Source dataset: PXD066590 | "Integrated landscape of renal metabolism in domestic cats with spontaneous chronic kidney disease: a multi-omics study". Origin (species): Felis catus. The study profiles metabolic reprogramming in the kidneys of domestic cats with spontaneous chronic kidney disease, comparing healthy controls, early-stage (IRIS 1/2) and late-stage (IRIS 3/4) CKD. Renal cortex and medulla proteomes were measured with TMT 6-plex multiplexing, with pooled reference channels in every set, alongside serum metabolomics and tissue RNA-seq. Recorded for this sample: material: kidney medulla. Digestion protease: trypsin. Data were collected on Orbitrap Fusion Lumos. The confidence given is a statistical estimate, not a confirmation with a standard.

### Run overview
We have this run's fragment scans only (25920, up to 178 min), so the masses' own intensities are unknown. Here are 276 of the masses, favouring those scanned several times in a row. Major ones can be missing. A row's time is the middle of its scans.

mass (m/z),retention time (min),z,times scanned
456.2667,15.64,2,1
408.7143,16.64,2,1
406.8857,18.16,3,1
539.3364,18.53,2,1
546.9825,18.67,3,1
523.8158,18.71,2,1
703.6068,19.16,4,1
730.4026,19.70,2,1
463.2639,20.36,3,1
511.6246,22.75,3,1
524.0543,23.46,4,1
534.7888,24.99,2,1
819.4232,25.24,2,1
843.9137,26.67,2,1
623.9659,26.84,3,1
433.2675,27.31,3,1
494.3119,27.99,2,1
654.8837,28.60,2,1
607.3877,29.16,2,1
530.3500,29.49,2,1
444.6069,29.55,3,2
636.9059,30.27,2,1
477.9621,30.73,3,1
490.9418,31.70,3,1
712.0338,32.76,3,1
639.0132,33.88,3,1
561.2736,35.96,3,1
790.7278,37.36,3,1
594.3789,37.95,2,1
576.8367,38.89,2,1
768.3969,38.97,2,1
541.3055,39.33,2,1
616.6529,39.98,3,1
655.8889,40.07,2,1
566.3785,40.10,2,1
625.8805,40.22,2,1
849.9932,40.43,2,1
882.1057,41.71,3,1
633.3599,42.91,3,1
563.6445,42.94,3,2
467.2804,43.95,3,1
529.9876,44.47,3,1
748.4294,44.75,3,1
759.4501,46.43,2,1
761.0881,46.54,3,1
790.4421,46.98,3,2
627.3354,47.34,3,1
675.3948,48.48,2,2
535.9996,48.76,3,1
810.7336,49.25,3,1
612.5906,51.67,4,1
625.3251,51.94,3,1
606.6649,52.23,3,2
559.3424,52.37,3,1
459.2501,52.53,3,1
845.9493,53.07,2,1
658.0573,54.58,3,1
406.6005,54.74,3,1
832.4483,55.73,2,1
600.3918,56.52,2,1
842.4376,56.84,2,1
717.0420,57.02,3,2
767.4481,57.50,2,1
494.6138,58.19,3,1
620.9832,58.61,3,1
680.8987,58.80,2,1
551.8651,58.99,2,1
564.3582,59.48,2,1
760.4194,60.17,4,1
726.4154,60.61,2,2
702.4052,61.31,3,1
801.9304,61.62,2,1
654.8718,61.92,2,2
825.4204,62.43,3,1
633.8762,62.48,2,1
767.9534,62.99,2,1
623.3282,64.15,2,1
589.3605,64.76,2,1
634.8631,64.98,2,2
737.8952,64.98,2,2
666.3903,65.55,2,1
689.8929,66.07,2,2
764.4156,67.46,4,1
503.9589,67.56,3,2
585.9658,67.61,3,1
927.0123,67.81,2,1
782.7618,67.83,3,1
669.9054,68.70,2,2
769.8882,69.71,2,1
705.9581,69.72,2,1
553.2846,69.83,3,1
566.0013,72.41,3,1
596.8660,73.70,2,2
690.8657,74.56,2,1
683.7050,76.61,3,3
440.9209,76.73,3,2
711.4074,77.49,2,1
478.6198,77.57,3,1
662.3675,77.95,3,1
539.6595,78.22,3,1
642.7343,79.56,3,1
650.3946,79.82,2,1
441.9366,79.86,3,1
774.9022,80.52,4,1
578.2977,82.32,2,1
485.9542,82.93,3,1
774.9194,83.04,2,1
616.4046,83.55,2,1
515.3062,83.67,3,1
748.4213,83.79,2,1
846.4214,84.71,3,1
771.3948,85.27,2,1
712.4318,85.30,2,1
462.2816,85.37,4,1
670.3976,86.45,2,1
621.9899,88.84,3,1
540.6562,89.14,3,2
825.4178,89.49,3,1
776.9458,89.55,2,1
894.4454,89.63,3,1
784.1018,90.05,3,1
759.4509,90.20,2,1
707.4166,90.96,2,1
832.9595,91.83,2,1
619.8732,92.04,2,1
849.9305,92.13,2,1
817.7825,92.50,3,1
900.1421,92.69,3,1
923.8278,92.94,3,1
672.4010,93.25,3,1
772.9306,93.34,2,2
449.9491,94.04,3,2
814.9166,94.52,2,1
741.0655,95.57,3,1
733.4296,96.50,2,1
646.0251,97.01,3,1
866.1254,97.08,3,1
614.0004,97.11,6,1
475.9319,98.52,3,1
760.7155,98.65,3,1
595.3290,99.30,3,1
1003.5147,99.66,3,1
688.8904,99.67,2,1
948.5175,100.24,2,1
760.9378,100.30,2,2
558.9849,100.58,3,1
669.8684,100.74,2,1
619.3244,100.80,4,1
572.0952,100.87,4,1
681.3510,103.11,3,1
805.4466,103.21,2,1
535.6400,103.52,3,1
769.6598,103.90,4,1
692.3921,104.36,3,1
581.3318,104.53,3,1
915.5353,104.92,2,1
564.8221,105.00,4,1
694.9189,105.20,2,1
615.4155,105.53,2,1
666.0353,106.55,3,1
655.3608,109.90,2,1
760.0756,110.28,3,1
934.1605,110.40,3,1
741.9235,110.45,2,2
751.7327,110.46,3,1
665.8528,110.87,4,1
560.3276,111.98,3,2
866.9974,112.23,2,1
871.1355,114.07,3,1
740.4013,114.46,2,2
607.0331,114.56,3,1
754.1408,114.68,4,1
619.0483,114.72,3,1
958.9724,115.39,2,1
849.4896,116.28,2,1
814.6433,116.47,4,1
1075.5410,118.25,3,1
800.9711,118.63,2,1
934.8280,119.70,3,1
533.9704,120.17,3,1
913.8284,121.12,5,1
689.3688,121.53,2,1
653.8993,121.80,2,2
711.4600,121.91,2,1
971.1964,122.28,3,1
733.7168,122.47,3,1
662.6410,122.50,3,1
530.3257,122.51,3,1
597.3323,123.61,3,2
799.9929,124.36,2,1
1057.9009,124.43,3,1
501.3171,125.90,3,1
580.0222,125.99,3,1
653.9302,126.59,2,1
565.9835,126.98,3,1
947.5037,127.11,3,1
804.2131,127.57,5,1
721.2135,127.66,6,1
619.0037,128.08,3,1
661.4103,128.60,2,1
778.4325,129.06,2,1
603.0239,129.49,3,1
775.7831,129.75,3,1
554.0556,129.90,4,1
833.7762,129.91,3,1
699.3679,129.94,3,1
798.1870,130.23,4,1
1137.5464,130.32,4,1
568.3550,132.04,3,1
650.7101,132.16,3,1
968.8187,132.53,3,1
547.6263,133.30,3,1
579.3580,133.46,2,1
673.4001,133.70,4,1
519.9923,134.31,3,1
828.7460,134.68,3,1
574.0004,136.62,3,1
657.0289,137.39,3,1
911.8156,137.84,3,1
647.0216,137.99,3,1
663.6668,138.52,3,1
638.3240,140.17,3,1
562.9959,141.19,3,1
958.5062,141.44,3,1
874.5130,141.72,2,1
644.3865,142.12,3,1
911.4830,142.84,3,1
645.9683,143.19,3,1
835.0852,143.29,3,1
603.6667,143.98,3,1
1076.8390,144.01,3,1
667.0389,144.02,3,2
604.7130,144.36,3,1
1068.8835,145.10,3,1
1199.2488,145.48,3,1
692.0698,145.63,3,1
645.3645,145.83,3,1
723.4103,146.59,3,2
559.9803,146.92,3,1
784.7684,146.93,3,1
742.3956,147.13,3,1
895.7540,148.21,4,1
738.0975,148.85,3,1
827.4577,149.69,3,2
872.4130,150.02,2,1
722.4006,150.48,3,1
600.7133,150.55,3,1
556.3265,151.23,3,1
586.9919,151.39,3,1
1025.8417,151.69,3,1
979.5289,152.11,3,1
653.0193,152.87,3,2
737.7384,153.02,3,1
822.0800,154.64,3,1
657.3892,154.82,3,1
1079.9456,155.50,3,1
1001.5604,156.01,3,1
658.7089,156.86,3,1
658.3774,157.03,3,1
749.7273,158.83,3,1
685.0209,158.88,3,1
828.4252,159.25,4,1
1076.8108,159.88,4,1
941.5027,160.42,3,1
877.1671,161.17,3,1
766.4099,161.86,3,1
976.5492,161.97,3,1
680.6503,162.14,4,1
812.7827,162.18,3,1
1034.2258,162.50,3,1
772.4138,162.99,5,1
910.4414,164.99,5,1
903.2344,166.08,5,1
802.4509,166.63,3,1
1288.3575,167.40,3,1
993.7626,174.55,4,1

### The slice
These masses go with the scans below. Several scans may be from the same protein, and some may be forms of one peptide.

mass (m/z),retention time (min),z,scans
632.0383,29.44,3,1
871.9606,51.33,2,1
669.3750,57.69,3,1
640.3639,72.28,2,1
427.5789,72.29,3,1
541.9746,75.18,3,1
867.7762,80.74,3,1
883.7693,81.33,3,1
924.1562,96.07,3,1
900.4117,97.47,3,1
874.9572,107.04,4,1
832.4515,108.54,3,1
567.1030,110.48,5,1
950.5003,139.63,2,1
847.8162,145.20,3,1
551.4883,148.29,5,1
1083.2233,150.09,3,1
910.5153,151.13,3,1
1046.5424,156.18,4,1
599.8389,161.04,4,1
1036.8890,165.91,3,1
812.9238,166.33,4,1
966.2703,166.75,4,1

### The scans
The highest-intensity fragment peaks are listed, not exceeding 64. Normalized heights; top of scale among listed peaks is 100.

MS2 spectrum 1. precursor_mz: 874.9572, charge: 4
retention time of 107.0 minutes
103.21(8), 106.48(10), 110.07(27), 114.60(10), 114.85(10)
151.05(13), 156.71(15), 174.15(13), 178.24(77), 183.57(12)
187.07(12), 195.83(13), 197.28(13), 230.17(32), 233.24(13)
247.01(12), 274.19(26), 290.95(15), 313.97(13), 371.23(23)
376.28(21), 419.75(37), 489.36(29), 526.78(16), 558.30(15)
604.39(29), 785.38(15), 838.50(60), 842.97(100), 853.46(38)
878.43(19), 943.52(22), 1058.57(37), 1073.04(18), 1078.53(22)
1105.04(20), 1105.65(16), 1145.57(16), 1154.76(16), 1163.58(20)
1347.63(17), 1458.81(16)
Plausible peptides:
1. [TMT6plex]-LGTAEIEDSM[Oxidation]ASHPAVAETAVIGYPHDIK[TMT6plex]	fairly high, 90%
From: Acetyl-coenzyme A synthetase (ACSS1, A0ABI7VY41)
Fragment annotation:
- 110.07: immonium H
- 230.17: cleaved tag
- 371.23: y4²⁺
- 376.28: y1
- 419.75: y5²⁺
- 489.36: y2
- 604.39: y3
- 785.38: b13-H2O²⁺
- 838.50: y5
- 878.43: b15²⁺
- 943.52: b7
- 1058.57: b8
- 1078.53: b19²⁺
- 1105.04: b20-H2O²⁺
- 1145.57: b9
- 1163.58: b21²⁺

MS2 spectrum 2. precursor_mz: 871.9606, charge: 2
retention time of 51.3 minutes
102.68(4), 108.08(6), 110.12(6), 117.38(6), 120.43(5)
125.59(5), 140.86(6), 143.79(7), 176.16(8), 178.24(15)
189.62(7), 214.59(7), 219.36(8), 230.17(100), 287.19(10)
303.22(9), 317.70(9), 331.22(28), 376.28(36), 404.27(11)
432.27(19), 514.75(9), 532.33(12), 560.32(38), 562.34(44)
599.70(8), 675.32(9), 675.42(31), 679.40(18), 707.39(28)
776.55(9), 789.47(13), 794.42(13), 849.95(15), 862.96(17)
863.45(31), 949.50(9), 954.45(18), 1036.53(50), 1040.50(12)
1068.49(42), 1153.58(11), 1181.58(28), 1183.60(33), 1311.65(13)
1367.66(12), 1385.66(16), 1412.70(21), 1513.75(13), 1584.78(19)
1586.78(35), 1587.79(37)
Plausible peptides:
1. [TMT6plex]-TTQFSC[Carbamidomethyl]NLGEK[TMT6plex]	high, 99%
From: Fatty acid binding protein 5 (A0ABI7W789)
Fragment annotation:
- 230.17: cleaved tag
- 303.22: a1
- 331.22: b1
- 376.28: y1
- 404.27: a2
- 432.27: b2
- 532.33: a3
- 560.32: b3
- 562.34: y3
- 675.42: y4
- 679.40: a4
- 707.39: b4
- 789.47: y5
- 794.42: b5
- 862.96: precursor-H2O²⁺
- 863.45: precursor-NH3²⁺
- 949.50: y6
- 954.45: b6
- 1036.53: y7
- 1040.50: a7
- 1068.49: b7
- 1153.58: a8
- 1181.58: b8
- 1183.60: y8
- 1311.65: y9
- 1412.70: y10

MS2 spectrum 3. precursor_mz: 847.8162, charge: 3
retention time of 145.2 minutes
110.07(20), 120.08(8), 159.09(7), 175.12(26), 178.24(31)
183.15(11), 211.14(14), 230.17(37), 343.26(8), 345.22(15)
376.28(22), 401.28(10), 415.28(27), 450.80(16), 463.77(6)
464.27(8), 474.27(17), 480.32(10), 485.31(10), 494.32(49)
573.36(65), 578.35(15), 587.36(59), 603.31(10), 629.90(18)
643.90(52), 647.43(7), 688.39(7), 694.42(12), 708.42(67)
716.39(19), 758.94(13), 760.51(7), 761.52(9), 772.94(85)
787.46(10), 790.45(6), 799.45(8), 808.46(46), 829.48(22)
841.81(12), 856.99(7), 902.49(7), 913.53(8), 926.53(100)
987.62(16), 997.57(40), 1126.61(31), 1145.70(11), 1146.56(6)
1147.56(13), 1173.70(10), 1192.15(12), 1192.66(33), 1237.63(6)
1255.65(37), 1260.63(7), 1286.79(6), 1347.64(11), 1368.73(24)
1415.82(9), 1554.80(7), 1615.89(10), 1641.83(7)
Plausible peptides:
1. [TMT6plex]-LK[TMT6plex]EASWLEEAPLLEEAVR	high, 99%
From: Anion exchange protein (SLC4A1, A0ABI7ZBZ1)
Fragment annotation:
- 159.09: immonium W
- 175.12: y1
- 183.15: int(PL-CO)
- 211.14: int(PL)
- 230.17: cleaved tag
- 343.26: b1
- 345.22: y3
- 415.28: b3²⁺
- 450.80: b4²⁺
- 463.77: y8²⁺
- 474.27: y4
- 485.31: b5-H2O²⁺
- 494.32: b5²⁺
- 578.35: b6-H2O²⁺
- 587.36: b6²⁺
- 603.31: y5
- 643.90: b7²⁺
- 708.42: b8²⁺
- 716.39: y6
- 772.94: b9²⁺
- 799.45: b10-H2O²⁺
- 808.46: b10²⁺
- 829.48: y7
- 841.81: precursor-H2O³⁺
- 913.53: b12²⁺
- 926.53: y8
- 987.62: b5
- 997.57: y9
- 1126.61: y10
- 1173.70: b6
- 1255.65: y11
- 1286.79: b7
- 1368.73: y12
- 1415.82: b8

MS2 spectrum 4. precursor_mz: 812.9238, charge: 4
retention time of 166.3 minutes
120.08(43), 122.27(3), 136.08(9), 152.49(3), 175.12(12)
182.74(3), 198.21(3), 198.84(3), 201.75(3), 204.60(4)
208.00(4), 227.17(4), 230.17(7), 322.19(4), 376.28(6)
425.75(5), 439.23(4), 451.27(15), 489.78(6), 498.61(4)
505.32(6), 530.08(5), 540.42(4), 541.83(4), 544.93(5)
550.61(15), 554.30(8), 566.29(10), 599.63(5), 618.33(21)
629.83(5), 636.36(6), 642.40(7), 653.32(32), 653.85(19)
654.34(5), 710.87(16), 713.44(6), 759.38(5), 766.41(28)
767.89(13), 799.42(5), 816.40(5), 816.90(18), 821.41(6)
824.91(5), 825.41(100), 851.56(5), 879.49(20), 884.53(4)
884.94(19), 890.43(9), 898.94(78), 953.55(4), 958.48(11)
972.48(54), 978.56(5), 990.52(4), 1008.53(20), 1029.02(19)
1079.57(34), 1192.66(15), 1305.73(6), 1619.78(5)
Plausible peptides:
1. [TMT6plex]-IEQLHQEQANNDFFLLAELLSDYIR	high, 99%
From: Sorting nexin-1 (SNX1, A0ABI8A4Z1)
Fragment annotation:
- 120.08: immonium F
- 136.08: immonium Y
- 175.12: y1
- 227.17: int(LL)
- 230.17: cleaved tag
- 425.75: b5²⁺
- 451.27: y3
- 489.78: b6²⁺
- 554.30: b7²⁺
- 566.29: y4
- 618.33: b8²⁺
- 653.32: y5
- 653.85: b9²⁺
- 710.87: b10²⁺
- 713.44: b4
- 759.38: b11-NH3²⁺
- 766.41: y6
- 767.89: b11²⁺
- 816.40: b12-H2O²⁺
- 816.90: b12-NH3²⁺
- 825.41: b12²⁺
- 879.49: y7
- 890.43: b13-NH3²⁺
- 898.94: b13²⁺
- 972.48: b14²⁺
- 978.56: b6
- 990.52: y8-H2O
- 1008.53: y8
- 1029.02: b15²⁺
- 1079.57: y9
- 1192.66: y10

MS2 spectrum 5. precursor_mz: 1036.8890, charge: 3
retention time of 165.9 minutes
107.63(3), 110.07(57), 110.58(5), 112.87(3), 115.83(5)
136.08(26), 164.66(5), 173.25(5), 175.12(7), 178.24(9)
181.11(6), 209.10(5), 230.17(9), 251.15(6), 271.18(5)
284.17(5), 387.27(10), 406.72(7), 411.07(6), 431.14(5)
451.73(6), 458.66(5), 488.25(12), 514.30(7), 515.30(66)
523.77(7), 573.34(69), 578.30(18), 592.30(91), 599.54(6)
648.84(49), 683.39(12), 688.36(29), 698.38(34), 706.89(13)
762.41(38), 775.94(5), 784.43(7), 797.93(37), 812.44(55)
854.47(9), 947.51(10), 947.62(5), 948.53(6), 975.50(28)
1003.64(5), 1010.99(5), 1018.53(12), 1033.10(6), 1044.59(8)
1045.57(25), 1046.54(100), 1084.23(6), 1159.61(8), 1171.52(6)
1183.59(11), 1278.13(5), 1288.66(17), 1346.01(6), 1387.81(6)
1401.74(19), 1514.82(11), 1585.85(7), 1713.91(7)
Plausible peptides:
1. [TMT6plex]-LGDPAEYAHLVQAIIENPFIN[Deamidated]GEVIR	high, 99%
From: Ketoreductase domain-containing protein (HSD17B10, A0ABI7W894)
Fragment annotation:
- 110.07: immonium H
- 136.08: immonium Y
- 175.12: y1
- 181.11: int(AH-CO)
- 209.10: int(AH)
- 230.17: cleaved tag
- 251.15: int(HL)
- 271.18: y2-NH3
- 387.27: y3
- 515.30: b3
- 573.34: y5
- 592.30: b9²⁺
- 648.84: b10²⁺
- 683.39: b5
- 688.36: y6
- 698.38: b11²⁺
- 762.41: b12²⁺
- 797.93: b13²⁺
- 812.44: b6
- 854.47: b14²⁺
- 947.51: a7
- 975.50: b7
- 1045.57: y9
- 1046.54: b8
- 1159.61: y10
- 1183.59: b9
- 1288.66: y11
- 1401.74: y12
- 1514.82: y13
- 1585.85: y14
- 1713.91: y15

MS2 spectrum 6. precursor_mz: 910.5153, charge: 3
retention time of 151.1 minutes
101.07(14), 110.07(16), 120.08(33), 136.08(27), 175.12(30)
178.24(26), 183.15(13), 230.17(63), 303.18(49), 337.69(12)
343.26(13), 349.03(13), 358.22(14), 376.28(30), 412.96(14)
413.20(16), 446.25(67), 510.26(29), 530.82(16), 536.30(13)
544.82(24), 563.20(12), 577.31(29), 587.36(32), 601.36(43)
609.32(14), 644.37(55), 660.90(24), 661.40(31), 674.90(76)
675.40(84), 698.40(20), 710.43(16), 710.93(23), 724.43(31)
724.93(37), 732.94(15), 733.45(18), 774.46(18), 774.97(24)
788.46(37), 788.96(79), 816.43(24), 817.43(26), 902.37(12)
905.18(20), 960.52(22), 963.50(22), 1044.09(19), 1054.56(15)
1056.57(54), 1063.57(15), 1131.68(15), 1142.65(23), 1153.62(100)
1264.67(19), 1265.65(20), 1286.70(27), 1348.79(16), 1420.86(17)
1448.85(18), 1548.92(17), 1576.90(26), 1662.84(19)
Plausible peptides:
1. [TMT6plex]-TDLRPIYIFVQPPSLDVLEQR at M+1	high, 99%
From: guanylate kinase (GUK1, A0ABI7ZRL9)
Fragment annotation:
- 101.07: immonium Q
- 120.08: immonium F
- 136.08: immonium Y
- 175.12: y1
- 230.17: cleaved tag
- 303.18: y2
- 358.22: b4²⁺
- 413.20: int(PSLD)
- 446.25: b2
- 510.26: int(PPSLD)
- 536.30: b7-NH3²⁺
- 544.82: b7²⁺
- 577.31: y10²⁺
- 601.36: b8²⁺
- 609.32: int(PPSLDV)
- 644.37: y5
- 674.90: b9²⁺
- 675.40: b9²⁺ iso1
- 698.40: b4-NH3
- 724.43: b10²⁺
- 724.93: b10²⁺ iso1
- 788.46: b11²⁺
- 788.96: b11²⁺ iso1
- 1056.57: y9
- 1153.62: y10
- 1348.79: b9

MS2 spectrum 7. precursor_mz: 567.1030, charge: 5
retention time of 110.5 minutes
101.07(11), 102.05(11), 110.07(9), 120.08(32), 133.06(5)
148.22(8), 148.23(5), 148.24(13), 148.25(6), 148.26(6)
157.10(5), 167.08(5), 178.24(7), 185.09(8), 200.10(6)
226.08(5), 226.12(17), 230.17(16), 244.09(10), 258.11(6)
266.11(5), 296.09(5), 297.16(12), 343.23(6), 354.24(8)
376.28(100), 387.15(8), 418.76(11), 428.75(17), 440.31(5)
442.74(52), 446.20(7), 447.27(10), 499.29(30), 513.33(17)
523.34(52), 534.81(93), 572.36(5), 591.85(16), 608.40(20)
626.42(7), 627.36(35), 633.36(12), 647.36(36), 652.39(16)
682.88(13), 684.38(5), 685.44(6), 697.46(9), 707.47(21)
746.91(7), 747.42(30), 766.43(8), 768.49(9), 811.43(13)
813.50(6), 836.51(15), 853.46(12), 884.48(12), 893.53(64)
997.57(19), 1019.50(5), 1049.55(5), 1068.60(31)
Plausible peptides:
1. [TMT6plex]-FLQEHLAPQAQEIDQSNEFK[TMT6plex] at M+1	high, 99%
From: Isovaleryl-CoA dehydrogenase, mitochondrial (IVD, A0ABI7Y7Z3)
Fragment annotation:
- 101.07: immonium Q
- 102.05: immonium E
- 110.07: immonium H
- 120.08: immonium F
- 200.10: int(QA)
- 226.12: int(PQ)
- 230.17: cleaved tag
- 244.09: int(DQ)
- 258.11: int(QE)
- 297.16: int(APQ)
- 376.28: y1
- 442.74: b5²⁺
- 499.29: b6²⁺
- 523.34: y2
- 534.81: b7²⁺
- 647.36: b9²⁺
- 652.39: y3
- 682.88: b10²⁺
- 746.91: b11²⁺
- 747.42: b4
- 766.43: y4
- 811.43: b12²⁺
- 853.46: y5
- 884.48: b5
- 997.57: b6
- 1068.60: b7

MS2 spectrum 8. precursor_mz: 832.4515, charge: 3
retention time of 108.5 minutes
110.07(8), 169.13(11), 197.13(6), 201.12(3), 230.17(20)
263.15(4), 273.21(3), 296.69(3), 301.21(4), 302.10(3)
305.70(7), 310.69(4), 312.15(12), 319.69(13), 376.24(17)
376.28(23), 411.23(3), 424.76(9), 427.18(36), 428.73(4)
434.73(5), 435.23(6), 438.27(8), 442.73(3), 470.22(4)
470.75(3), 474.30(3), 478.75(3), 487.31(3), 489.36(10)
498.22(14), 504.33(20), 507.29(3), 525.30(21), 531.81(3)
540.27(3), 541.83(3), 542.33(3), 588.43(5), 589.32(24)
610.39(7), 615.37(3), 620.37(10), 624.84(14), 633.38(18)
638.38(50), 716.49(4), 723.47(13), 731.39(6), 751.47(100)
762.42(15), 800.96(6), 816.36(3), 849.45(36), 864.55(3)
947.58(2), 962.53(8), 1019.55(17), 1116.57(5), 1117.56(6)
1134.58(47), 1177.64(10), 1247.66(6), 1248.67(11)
Plausible peptides:
1. [TMT6plex]-AHSLLPVDDAIN[Deamidated]GLSEEQK[TMT6plex]	high, 99%
From: Isovaleryl-CoA dehydrogenase, mitochondrial (IVD, A0ABI7Y7Z3)
Fragment annotation:
- 110.07: immonium H
- 169.13: int(PV-CO)
- 197.13: int(PV)
- 201.12: int(SL)
- 230.17: cleaved tag
- 263.15: b3²⁺
- 273.21: a1
- 301.21: b1
- 302.10: int(DDA)
- 310.69: b4-H2O²⁺
- 312.15: int(PVD)
- 319.69: b4²⁺
- 376.24: b5²⁺
- 376.28: y1
- 424.76: b6²⁺
- 427.18: int(PVDD)
- 438.27: b2
- 474.30: b7²⁺
- 487.31: y2-NH3
- 498.22: int(PVDDA)
- 504.33: y2
- 507.29: b3-H2O
- 525.30: b3
- 531.81: b8²⁺
- 589.32: b9²⁺
- 610.39: a4
- 615.37: y3-H2O
- 620.37: b4-H2O
- 624.84: b10²⁺
- 633.38: y3
- 638.38: b4
- 723.47: a5
- 751.47: b5
- 762.42: y4
- 849.45: y5
- 947.58: b7
- 962.53: y6
- 1019.55: y7
- 1116.57: y8-H2O
- 1117.56: y8-NH3
- 1134.58: y8
- 1177.64: b9
- 1247.66: y9
- 1248.67: b10

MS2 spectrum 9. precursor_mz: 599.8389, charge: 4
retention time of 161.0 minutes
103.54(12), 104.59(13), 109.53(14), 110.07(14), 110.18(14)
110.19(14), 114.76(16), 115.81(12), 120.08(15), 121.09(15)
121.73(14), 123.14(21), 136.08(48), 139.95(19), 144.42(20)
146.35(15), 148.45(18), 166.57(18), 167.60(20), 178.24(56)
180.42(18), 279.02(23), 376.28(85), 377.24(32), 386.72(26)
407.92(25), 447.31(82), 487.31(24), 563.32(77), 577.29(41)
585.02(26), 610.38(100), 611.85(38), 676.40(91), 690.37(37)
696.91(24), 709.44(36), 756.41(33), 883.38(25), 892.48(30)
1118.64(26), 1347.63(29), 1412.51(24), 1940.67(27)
Plausible peptides:
1. [TMT6plex]-FWITN[Deamidated]GPDADILLVYAK[TMT6plex] at M+1	fairly high, 90%
From: Isovaleryl-CoA dehydrogenase, mitochondrial (IVD, A0ABI7Y7Z3)
Fragment annotation:
- 120.08: immonium F
- 136.08: immonium Y
- 376.28: y1
- 377.24: b1
- 447.31: y2
- 563.32: b2
- 610.38: y3
- 676.40: b3
- 709.44: y4
- 892.48: b5
- 1347.63: b10

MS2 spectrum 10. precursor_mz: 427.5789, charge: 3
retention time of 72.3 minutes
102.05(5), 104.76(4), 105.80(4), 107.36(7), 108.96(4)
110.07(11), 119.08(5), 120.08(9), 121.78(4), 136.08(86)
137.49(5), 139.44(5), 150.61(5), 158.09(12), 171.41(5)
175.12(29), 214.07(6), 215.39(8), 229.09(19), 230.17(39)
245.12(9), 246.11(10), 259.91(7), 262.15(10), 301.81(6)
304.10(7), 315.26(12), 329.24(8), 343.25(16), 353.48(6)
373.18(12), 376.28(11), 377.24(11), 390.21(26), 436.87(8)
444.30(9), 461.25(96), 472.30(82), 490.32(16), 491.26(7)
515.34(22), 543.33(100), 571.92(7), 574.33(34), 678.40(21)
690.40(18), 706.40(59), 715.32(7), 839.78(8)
Plausible peptides:
1. [TMT6plex]-IEAYLAQSR at M+1	high, 99%
From: Anion exchange protein (SLC4A1, A0ABI7ZBZ1)
Fragment annotation:
- 102.05: immonium E
- 136.08: immonium Y
- 158.09: y1-NH3
- 175.12: y1
- 230.17: cleaved tag
- 245.12: y2-NH3
- 262.15: y2
- 315.26: a1
- 343.25: b1
- 373.18: y3-NH3
- 390.21: y3
- 444.30: a2
- 461.25: y4
- 472.30: b2
- 515.34: a3
- 543.33: b3
- 574.33: y5
- 678.40: a4
- 706.40: b4

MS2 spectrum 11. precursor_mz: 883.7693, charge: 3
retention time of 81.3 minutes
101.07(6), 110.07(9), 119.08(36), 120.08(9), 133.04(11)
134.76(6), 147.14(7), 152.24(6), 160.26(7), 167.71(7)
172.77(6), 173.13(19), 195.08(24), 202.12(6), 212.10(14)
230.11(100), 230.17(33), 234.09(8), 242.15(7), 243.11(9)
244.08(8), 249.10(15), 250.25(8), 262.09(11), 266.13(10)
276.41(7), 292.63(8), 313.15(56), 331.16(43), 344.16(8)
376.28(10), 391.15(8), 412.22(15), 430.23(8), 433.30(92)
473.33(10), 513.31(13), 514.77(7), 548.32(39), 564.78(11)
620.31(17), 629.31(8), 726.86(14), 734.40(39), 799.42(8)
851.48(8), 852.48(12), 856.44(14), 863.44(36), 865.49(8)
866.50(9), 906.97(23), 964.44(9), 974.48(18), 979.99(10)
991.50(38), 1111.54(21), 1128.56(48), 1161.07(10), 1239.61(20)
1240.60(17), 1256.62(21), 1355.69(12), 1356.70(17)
Plausible peptides:
1. TQTVC[Carbamidomethyl]TFTNGALVQHQEWDGK[TMT6plex]	high, 99%
From: Fatty acid binding protein 5 (A0ABI7W789)
Fragment annotation:
- 101.07: immonium Q
- 110.07: immonium H
- 120.08: immonium F
- 133.04: immonium C(cam)
- 202.12: a2
- 212.10: b2-H2O
- 230.11: b2
- 230.17: cleaved tag
- 234.09: int(C[Carbamidomethyl]T-CO)
- 242.15: int(GAL)
- 243.11: int(NGA)
- 244.08: int(C[Carbamidomethyl]T-H2O)
- 262.09: int(C[Carbamidomethyl]T)
- 266.13: int(QH)
- 313.15: b3-H2O
- 331.16: b3
- 344.16: int(TNGA)
- 376.28: y1
- 412.22: b4-H2O
- 430.23: b4
- 433.30: y2
- 548.32: y3
- 564.78: y7²⁺
- 734.40: y4
- 863.44: y5
- 974.48: y6-NH3
- 979.99: y15²⁺
- 991.50: y6
- 1111.54: y7-NH3
- 1128.56: y7
- 1256.62: y8
- 1355.69: y9
- 1356.70: y9 iso1

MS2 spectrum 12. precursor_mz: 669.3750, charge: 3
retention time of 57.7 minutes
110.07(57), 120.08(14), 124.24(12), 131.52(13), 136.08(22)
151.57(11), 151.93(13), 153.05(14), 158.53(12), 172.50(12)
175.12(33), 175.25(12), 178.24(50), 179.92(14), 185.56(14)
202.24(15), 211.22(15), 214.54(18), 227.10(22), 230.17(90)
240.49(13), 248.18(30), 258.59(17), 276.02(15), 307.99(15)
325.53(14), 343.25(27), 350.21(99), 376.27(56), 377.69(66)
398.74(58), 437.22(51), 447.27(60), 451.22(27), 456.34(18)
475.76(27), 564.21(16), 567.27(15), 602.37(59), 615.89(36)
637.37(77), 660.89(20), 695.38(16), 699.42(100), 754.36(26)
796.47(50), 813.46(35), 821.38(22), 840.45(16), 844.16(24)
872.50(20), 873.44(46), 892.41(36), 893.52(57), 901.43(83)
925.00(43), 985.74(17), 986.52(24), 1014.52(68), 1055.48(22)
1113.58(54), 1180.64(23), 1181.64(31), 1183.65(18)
Plausible peptides:
1. [TMT6plex]-HSQN[Deamidated]GFIVPPPPEK[TMT6plex]	fairly high, 95%
2. [TMT6plex]-HSQ[Deamidated]NGFIVPPPPEK[TMT6plex]	very low, 5%
The fragments leave the site open.
From: Sorting nexin-1 (SNX1, A0ABI8A4Z1)
Fragment annotation (top candidate):
- 110.07: immonium H
- 120.08: immonium F
- 227.10: int(PE)
- 230.17: cleaved tag
- 350.21: y4²⁺
- 376.27: y1
- 377.69: b5²⁺
- 398.74: y5²⁺
- 447.27: y6²⁺
- 451.22: b6²⁺
- 602.37: y3
- 699.42: y4
- 754.36: b5
- 796.47: y5
- 873.44: a6
- 893.52: y6
- 901.43: b6
- 986.52: a7
- 1014.52: b7
- 1113.58: b8

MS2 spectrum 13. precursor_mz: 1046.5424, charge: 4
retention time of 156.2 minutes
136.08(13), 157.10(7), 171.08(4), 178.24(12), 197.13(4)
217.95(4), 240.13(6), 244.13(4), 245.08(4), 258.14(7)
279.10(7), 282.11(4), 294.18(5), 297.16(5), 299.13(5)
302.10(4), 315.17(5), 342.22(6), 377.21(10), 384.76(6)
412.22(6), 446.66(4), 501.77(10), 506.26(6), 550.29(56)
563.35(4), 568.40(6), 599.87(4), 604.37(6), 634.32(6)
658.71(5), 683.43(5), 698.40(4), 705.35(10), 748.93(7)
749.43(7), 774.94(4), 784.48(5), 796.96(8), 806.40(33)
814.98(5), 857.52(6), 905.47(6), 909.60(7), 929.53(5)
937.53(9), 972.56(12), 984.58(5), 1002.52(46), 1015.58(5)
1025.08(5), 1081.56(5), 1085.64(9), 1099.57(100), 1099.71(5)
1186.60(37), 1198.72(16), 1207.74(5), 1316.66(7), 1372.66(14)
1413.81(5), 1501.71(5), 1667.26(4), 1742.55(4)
Plausible peptides: unidentified

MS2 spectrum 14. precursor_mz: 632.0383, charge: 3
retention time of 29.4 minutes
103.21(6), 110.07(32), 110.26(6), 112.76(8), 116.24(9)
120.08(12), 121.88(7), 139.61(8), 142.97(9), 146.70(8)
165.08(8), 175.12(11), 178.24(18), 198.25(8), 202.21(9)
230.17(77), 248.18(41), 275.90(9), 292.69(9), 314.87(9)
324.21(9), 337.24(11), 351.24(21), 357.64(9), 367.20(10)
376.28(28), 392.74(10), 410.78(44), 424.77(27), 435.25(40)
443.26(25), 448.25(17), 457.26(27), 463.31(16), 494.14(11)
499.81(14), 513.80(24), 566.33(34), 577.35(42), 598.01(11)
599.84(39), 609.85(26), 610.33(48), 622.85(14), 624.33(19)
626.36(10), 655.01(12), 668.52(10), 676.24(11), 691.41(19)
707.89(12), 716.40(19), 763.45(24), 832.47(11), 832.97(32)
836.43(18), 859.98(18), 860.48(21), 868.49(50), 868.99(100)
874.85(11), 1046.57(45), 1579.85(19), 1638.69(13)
Plausible peptides:
1. [TMT6plex]-NK[TMT6plex]FPGESVNSK[TMT6plex]	high, 99%
From: Phospholipid/glycerol acyltransferase domain-containing protein (AGPAT5, A0ABI7VVJ4)
Fragment annotation:
- 120.08: immonium F
- 230.17: cleaved tag
- 351.24: b2²⁺
- 376.28: y1
- 424.77: b3²⁺
- 463.31: y2
- 566.33: b6²⁺
- 577.35: y3
- 609.85: b7²⁺
- 626.36: precursor-NH3³⁺
- 707.89: b9-NH3²⁺
- 716.40: b9²⁺
- 763.45: y5
- 1046.57: y8

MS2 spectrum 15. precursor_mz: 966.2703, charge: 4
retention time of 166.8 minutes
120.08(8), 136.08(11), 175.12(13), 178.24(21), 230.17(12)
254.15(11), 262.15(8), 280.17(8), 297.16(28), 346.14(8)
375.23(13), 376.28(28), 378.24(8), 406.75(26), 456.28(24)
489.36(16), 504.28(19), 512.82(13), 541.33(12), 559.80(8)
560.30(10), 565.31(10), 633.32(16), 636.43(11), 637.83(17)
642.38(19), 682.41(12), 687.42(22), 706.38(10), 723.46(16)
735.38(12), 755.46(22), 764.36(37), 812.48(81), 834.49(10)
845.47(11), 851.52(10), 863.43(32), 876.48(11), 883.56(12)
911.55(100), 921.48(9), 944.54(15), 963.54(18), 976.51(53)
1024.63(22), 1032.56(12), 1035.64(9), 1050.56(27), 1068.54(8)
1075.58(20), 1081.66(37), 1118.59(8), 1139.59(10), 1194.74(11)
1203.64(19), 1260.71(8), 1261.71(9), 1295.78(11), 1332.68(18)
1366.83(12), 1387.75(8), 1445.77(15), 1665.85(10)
Plausible peptides:
1. [TMT6plex]-QLGNLGVLGITAPAQYGGSGLGYLEQVLVMEEISR	high, 99%
From: Isovaleryl-CoA dehydrogenase, mitochondrial (IVD, A0ABI7Y7Z3)
Fragment annotation:
- 136.08: immonium Y
- 175.12: y1
- 230.17: cleaved tag
- 262.15: y2
- 297.16: int(PAQ)
- 375.23: y3
- 504.28: y4
- 633.32: y5
- 642.38: b4
- 755.46: b5
- 764.36: y6
- 812.48: b6
- 863.43: y7
- 883.56: a7
- 911.55: b7
- 976.51: y8
- 1024.63: b8
- 1075.58: y9
- 1081.66: b9
- 1194.74: b10
- 1203.64: y10
- 1295.78: b11
- 1332.68: y11
- 1366.83: b12
- 1445.77: y12
- 1665.85: y14

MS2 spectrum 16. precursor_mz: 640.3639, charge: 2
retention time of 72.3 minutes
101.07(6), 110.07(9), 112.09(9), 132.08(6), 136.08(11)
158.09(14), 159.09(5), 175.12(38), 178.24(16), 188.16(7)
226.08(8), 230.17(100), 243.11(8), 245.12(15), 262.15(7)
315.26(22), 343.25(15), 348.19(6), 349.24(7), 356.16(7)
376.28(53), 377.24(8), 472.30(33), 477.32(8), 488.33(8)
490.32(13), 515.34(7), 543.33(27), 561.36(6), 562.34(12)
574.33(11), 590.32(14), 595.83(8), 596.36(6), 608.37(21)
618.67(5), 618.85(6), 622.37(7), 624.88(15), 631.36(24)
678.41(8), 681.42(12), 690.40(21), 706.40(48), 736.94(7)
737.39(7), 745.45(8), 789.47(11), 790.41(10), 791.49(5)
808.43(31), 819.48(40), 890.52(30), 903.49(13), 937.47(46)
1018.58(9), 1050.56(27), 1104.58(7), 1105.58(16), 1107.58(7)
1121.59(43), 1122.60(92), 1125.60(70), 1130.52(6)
Plausible peptides:
1. [TMT6plex]-IEAYLAQSR	high, 99%
From: Anion exchange protein (SLC4A1, A0ABI7ZBZ1)
Fragment annotation:
- 101.07: immonium Q
- 112.09: immonium R-NH3
- 136.08: immonium Y
- 158.09: y1-NH3
- 175.12: y1
- 230.17: cleaved tag
- 245.12: y2-NH3
- 262.15: y2
- 315.26: a1
- 343.25: b1
- 348.19: int(AYL)
- 472.30: b2
- 515.34: a3
- 543.33: b3
- 574.33: y5
- 631.36: precursor-H2O²⁺
- 678.41: a4
- 706.40: b4
- 737.39: y6
- 791.49: a5
- 808.43: y7
- 819.48: b5
- 890.52: b6
- 937.47: y8
- 1018.58: b7

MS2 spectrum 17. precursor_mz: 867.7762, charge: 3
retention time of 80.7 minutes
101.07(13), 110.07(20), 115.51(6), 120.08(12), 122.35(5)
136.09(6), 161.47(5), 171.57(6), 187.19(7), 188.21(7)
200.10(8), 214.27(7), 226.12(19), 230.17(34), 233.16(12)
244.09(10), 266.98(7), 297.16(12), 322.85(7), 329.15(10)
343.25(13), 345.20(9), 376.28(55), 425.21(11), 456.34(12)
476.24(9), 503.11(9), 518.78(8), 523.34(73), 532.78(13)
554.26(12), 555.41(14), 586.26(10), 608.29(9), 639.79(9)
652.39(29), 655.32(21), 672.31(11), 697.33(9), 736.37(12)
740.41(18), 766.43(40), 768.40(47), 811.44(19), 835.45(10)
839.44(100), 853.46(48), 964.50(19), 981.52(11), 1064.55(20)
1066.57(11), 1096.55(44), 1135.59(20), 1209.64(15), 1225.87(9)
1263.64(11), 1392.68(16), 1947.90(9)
Plausible peptides:
1. FLQEHLAPQAQEIDQSNEFK[TMT6plex]	high, 99%
From: Isovaleryl-CoA dehydrogenase, mitochondrial (IVD, A0ABI7Y7Z3)
Fragment annotation:
- 101.07: immonium Q
- 110.07: immonium H
- 120.08: immonium F
- 200.10: int(QA)
- 226.12: int(PQ)
- 230.17: cleaved tag
- 233.16: a2
- 244.09: int(DQ)
- 297.16: int(APQ)
- 329.15: int(AQE)
- 376.28: y1
- 425.21: int(PQAQ)
- 523.34: y2
- 532.78: b9²⁺
- 554.26: int(PQAQE)
- 652.39: y3
- 655.32: b5
- 740.41: a6
- 766.43: y4
- 768.40: b6
- 811.44: a7
- 835.45: y5-H2O
- 839.44: b7
- 853.46: y5
- 964.50: y6-NH3
- 981.52: y6
- 1064.55: b9
- 1096.55: y7
- 1135.59: b10
- 1209.64: y8
- 1263.64: b11
- 1392.68: b12

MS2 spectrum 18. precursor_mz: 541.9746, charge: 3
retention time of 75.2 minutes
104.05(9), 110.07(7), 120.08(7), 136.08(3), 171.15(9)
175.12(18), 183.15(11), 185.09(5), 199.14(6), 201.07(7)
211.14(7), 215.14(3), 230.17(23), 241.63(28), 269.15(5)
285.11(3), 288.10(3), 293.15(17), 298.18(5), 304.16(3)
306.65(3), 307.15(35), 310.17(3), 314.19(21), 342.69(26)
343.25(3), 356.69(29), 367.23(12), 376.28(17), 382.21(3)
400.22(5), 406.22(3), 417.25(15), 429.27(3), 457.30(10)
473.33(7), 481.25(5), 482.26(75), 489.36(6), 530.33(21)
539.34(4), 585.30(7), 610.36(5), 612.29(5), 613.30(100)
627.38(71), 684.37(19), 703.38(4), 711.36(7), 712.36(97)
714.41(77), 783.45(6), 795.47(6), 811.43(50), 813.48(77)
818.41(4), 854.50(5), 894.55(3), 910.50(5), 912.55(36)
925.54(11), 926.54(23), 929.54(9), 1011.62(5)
Plausible peptides:
1. [TMT6plex]-HDMVVVSPILER	high, 99%
From: CN hydrolase domain-containing protein (UPB1, A0ABI8A9B9)
Fragment annotation:
- 104.05: immonium M
- 110.07: immonium H
- 171.15: int(VV-CO)
- 175.12: y1
- 183.15: int(PI-CO)
- 185.09: int(SP)
- 199.14: int(VV)
- 211.14: int(PI)
- 230.17: cleaved tag
- 241.63: b2²⁺
- 298.18: int(SPI)
- 304.16: y2
- 307.15: b3²⁺
- 314.19: y5²⁺
- 356.69: b4²⁺
- 367.23: b1
- 400.22: y3-NH3
- 406.22: b5²⁺
- 417.25: y3
- 482.26: b2
- 530.33: y4
- 585.30: a3
- 610.36: y5-NH3
- 613.30: b3
- 627.38: y5
- 684.37: a4
- 712.36: b4
- 714.41: y6
- 795.47: y7-H2O
- 811.43: b5
- 813.48: y7
- 894.55: y8-H2O
- 910.50: b6
- 912.55: y8
- 1011.62: y9

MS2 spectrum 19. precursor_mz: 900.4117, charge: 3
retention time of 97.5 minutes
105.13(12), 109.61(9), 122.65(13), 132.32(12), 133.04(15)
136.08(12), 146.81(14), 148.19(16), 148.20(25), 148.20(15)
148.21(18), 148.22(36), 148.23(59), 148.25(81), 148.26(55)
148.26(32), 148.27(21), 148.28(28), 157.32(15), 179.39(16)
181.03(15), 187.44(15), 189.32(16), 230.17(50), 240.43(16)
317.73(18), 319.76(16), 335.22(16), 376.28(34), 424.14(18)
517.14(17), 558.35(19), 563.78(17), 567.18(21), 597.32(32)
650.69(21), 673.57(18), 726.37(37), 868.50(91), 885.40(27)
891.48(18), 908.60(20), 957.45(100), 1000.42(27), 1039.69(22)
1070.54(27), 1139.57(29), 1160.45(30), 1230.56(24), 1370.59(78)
Plausible peptides:
1. [TMT6plex]-GFYESSGIC[Carbamidomethyl]VPLC[Carbamidomethyl]DQEC[Carbamidomethyl]VHGR	fairly high, 90%
From: Platelet endothelial aggregation receptor 1 (PEAR1, A0ABI7YGX0)
Fragment annotation:
- 133.04: immonium C(cam)
- 136.08: immonium Y
- 230.17: cleaved tag
- 597.32: b3
- 726.37: b4
- 885.40: y7
- 957.45: b7
- 1000.42: y8
- 1070.54: b8
- 1160.45: y9
- 1230.56: b9
- 1370.59: y11

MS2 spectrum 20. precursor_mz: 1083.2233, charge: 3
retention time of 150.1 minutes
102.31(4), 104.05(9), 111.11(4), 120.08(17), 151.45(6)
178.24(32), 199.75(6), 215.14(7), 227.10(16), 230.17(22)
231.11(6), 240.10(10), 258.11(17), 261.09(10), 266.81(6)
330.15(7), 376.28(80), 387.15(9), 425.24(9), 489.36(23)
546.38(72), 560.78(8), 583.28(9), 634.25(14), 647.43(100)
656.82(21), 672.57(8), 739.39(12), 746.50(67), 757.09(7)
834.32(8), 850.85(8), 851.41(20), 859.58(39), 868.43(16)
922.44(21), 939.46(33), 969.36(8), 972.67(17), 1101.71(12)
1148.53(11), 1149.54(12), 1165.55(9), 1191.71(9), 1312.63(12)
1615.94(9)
Plausible peptides:
1. QFAAIHAEAPEFMEMSVEQEILVTGIK[TMT6plex]	high, 99%
From: ATP synthase subunit beta (ATP5F1B, A0ABI7XJT4)
Fragment annotation:
- 104.05: immonium M
- 120.08: immonium F
- 227.10: int(PE)
- 230.17: cleaved tag
- 240.10: int(EQ-H2O)
- 258.11: int(EQ)
- 261.09: int(ME)
- 330.15: b3-NH3
- 376.28: y1
- 387.15: int(EQE)
- 489.36: y2
- 546.38: y3
- 583.28: b11²⁺
- 634.25: int(PEFME)
- 647.43: y4
- 656.82: b12²⁺
- 739.39: b7
- 746.50: y5
- 851.41: b8-NH3
- 859.58: y6
- 868.43: b8
- 922.44: b9-NH3
- 939.46: b9
- 972.67: y7
- 1101.71: y8
- 1148.53: b11-NH3
- 1149.54: b11-NH3 iso1
- 1165.55: b11
- 1312.63: b12

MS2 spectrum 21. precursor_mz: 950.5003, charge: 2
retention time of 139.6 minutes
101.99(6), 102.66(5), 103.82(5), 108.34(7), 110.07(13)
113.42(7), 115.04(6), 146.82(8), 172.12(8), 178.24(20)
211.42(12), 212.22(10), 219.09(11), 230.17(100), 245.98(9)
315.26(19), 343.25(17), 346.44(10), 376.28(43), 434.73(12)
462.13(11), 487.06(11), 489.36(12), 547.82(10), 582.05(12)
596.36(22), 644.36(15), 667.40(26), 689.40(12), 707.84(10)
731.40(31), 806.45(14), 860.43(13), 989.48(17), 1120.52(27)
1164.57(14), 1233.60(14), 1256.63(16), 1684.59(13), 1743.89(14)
Plausible peptides:
1. [TMT6plex]-IWDSEEMLAGYK[TMT6plex]	high, 99%
From: Asparagine--tRNA ligase, cytoplasmic (NARS1, A0ABI7YM19)
Fragment annotation:
- 230.17: cleaved tag
- 315.26: a1
- 343.25: b1
- 376.28: y1
- 596.36: y3
- 644.36: b3
- 667.40: y4
- 731.40: b4
- 860.43: b5
- 989.48: b6
- 1120.52: b7
- 1233.60: b8
- 1256.63: y9

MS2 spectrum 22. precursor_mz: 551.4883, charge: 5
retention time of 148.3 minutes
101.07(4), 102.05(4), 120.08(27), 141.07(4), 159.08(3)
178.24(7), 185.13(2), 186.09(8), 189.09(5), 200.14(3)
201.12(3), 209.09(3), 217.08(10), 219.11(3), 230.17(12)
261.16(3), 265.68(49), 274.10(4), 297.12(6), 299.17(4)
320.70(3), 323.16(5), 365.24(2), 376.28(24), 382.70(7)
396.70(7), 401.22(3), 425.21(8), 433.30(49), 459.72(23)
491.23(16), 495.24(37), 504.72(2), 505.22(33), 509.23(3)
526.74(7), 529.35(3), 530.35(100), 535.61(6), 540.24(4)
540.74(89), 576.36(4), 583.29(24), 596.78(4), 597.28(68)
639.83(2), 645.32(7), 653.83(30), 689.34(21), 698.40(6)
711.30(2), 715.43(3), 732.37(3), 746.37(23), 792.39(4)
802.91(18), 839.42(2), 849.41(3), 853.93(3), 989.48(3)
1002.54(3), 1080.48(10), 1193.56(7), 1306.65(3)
Plausible peptides:
1. [TMT6plex]-YHDFGC[Carbamidomethyl]ALLANLFASEGQPGK[TMT6plex]	high, 99%
From: Chromosome 11 open reading frame 54 (CD1H11orf54, A0ABI7XIT2)
Fragment annotation:
- 101.07: immonium Q
- 102.05: immonium E
- 120.08: immonium F
- 141.07: int(AS-H2O)
- 159.08: int(AS)
- 185.13: int(AL)
- 186.09: int(AN)
- 189.09: int(SE-CO)
- 217.08: int(SE)
- 219.11: int(FA)
- 230.17: cleaved tag
- 261.16: int(LF)
- 265.68: y3²⁺
- 274.10: int(SEG)
- 299.17: int(LAN)
- 323.16: b3²⁺
- 365.24: a1
- 376.28: y1
- 396.70: b4²⁺
- 425.21: b5²⁺
- 433.30: y2
- 505.22: b6²⁺
- 530.35: y3
- 540.74: b7²⁺
- 597.28: b8²⁺
- 645.32: b3
- 653.83: b9²⁺
- 689.34: b10²⁺
- 698.40: y5-NH3
- 715.43: y5
- 746.37: b11²⁺
- 792.39: b4
- 802.91: b12²⁺
- 849.41: b5
- 1002.54: y8
- 1080.48: b7
- 1193.56: b8
- 1306.65: b9

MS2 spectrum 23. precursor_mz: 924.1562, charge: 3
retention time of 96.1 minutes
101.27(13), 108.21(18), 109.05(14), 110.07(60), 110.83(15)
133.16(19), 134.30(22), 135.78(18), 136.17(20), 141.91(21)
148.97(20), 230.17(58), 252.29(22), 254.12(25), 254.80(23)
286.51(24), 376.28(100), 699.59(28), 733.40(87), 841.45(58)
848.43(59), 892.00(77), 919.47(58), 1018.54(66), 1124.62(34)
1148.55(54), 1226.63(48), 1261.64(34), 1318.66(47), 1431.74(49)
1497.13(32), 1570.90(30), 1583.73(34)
Plausible peptides:
1. [TMT6plex]-QTIGNSC[Carbamidomethyl]GTIGLIHAVAN[Deamidated]NQDK[TMT6plex]	high, 98%
From: Ubiquitin carboxyl-terminal hydrolase (UCHL1, A0ABI7ZPN9)
Fragment annotation:
- 110.07: immonium H
- 230.17: cleaved tag
- 376.28: y1
- 733.40: y4
- 841.45: b14²⁺
- 848.43: y5
- 919.47: y6
- 1018.54: y7
- 1148.55: b9
- 1226.63: y9
- 1261.64: b10
- 1318.66: b11
- 1431.74: b12

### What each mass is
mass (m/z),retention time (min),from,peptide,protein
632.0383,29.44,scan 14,[TMT6plex]-NK[TMT6plex]FPGESVNSK[TMT6plex],AGPAT5
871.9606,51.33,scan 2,[TMT6plex]-TTQFSC[Carbamidomethyl]NLGEK[TMT6plex],Fatty acid binding protein 5 (A0ABI7W789)
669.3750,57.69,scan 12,[TMT6plex]-HSQN[Deamidated]GFIVPPPPEK[TMT6plex] (site uncertain),SNX1
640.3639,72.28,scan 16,[TMT6plex]-IEAYLAQSR,SLC4A1
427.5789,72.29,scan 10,[TMT6plex]-IEAYLAQSR at M+1,SLC4A1
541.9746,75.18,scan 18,[TMT6plex]-HDMVVVSPILER,UPB1
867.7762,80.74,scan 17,FLQEHLAPQAQEIDQSNEFK[TMT6plex],IVD
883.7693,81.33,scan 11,TQTVC[Carbamidomethyl]TFTNGALVQHQEWDGK[TMT6plex],Fatty acid binding protein 5 (A0ABI7W789)
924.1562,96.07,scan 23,[TMT6plex]-QTIGNSC[Carbamidomethyl]GTIGLIHAVAN[Deamidated]NQDK[TMT6plex],UCHL1
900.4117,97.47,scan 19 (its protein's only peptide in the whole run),[TMT6plex]-GFYESSGIC[Carbamidomethyl]VPLC[Carbamidomethyl]DQEC[Carbamidomethyl]VHGR,PEAR1 (rests on one peptide)
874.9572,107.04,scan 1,[TMT6plex]-LGTAEIEDSM[Oxidation]ASHPAVAETAVIGYPHDIK[TMT6plex],ACSS1
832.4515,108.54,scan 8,[TMT6plex]-AHSLLPVDDAIN[Deamidated]GLSEEQK[TMT6plex],IVD
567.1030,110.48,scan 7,[TMT6plex]-FLQEHLAPQAQEIDQSNEFK[TMT6plex] at M+1,IVD
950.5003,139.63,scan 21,[TMT6plex]-IWDSEEMLAGYK[TMT6plex],NARS1
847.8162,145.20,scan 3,[TMT6plex]-LK[TMT6plex]EASWLEEAPLLEEAVR,SLC4A1
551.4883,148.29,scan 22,[TMT6plex]-YHDFGC[Carbamidomethyl]ALLANLFASEGQPGK[TMT6plex],CD1H11orf54
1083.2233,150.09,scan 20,QFAAIHAEAPEFMEMSVEQEILVTGIK[TMT6plex],ATP5F1B
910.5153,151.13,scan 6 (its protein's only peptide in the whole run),[TMT6plex]-TDLRPIYIFVQPPSLDVLEQR at M+1,GUK1 (rests on one peptide)
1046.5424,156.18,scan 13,unknown,-
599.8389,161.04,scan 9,[TMT6plex]-FWITN[Deamidated]GPDADILLVYAK[TMT6plex] at M+1,IVD
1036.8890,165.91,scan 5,[TMT6plex]-LGDPAEYAHLVQAIIENPFIN[Deamidated]GEVIR,HSD17B10
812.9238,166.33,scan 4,[TMT6plex]-IEQLHQEQANNDFFLLAELLSDYIR,SNX1
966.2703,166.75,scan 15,[TMT6plex]-QLGNLGVLGITAPAQYGGSGLGYLEQVLVMEEISR,IVD

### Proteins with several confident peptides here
- Scans 2 and 11: 2 peptides of Fatty acid binding protein 5 (A0ABI7W789). These scans cover residues 257-267 and 278-298 of its 330 residues.
- Scans 3, 10 and 16: 2 peptides of Anion exchange protein (SLC4A1, A0ABI7ZBZ1). These scans cover residues 284-301 and 340-348 of its 960 residues.
- Scans 4 and 12: 2 peptides of Sorting nexin-1 (SNX1, A0ABI8A4Z1). These scans cover residues 200-213 and 376-400 of its 521 residues.
- Scans 7, 8, 9, 15 and 17: 4 peptides of Isovaleryl-CoA dehydrogenase, mitochondrial (IVD, A0ABI7Y7Z3). These scans cover residues 35-53, 62-81, 89-123 and 200-216 of its 429 residues.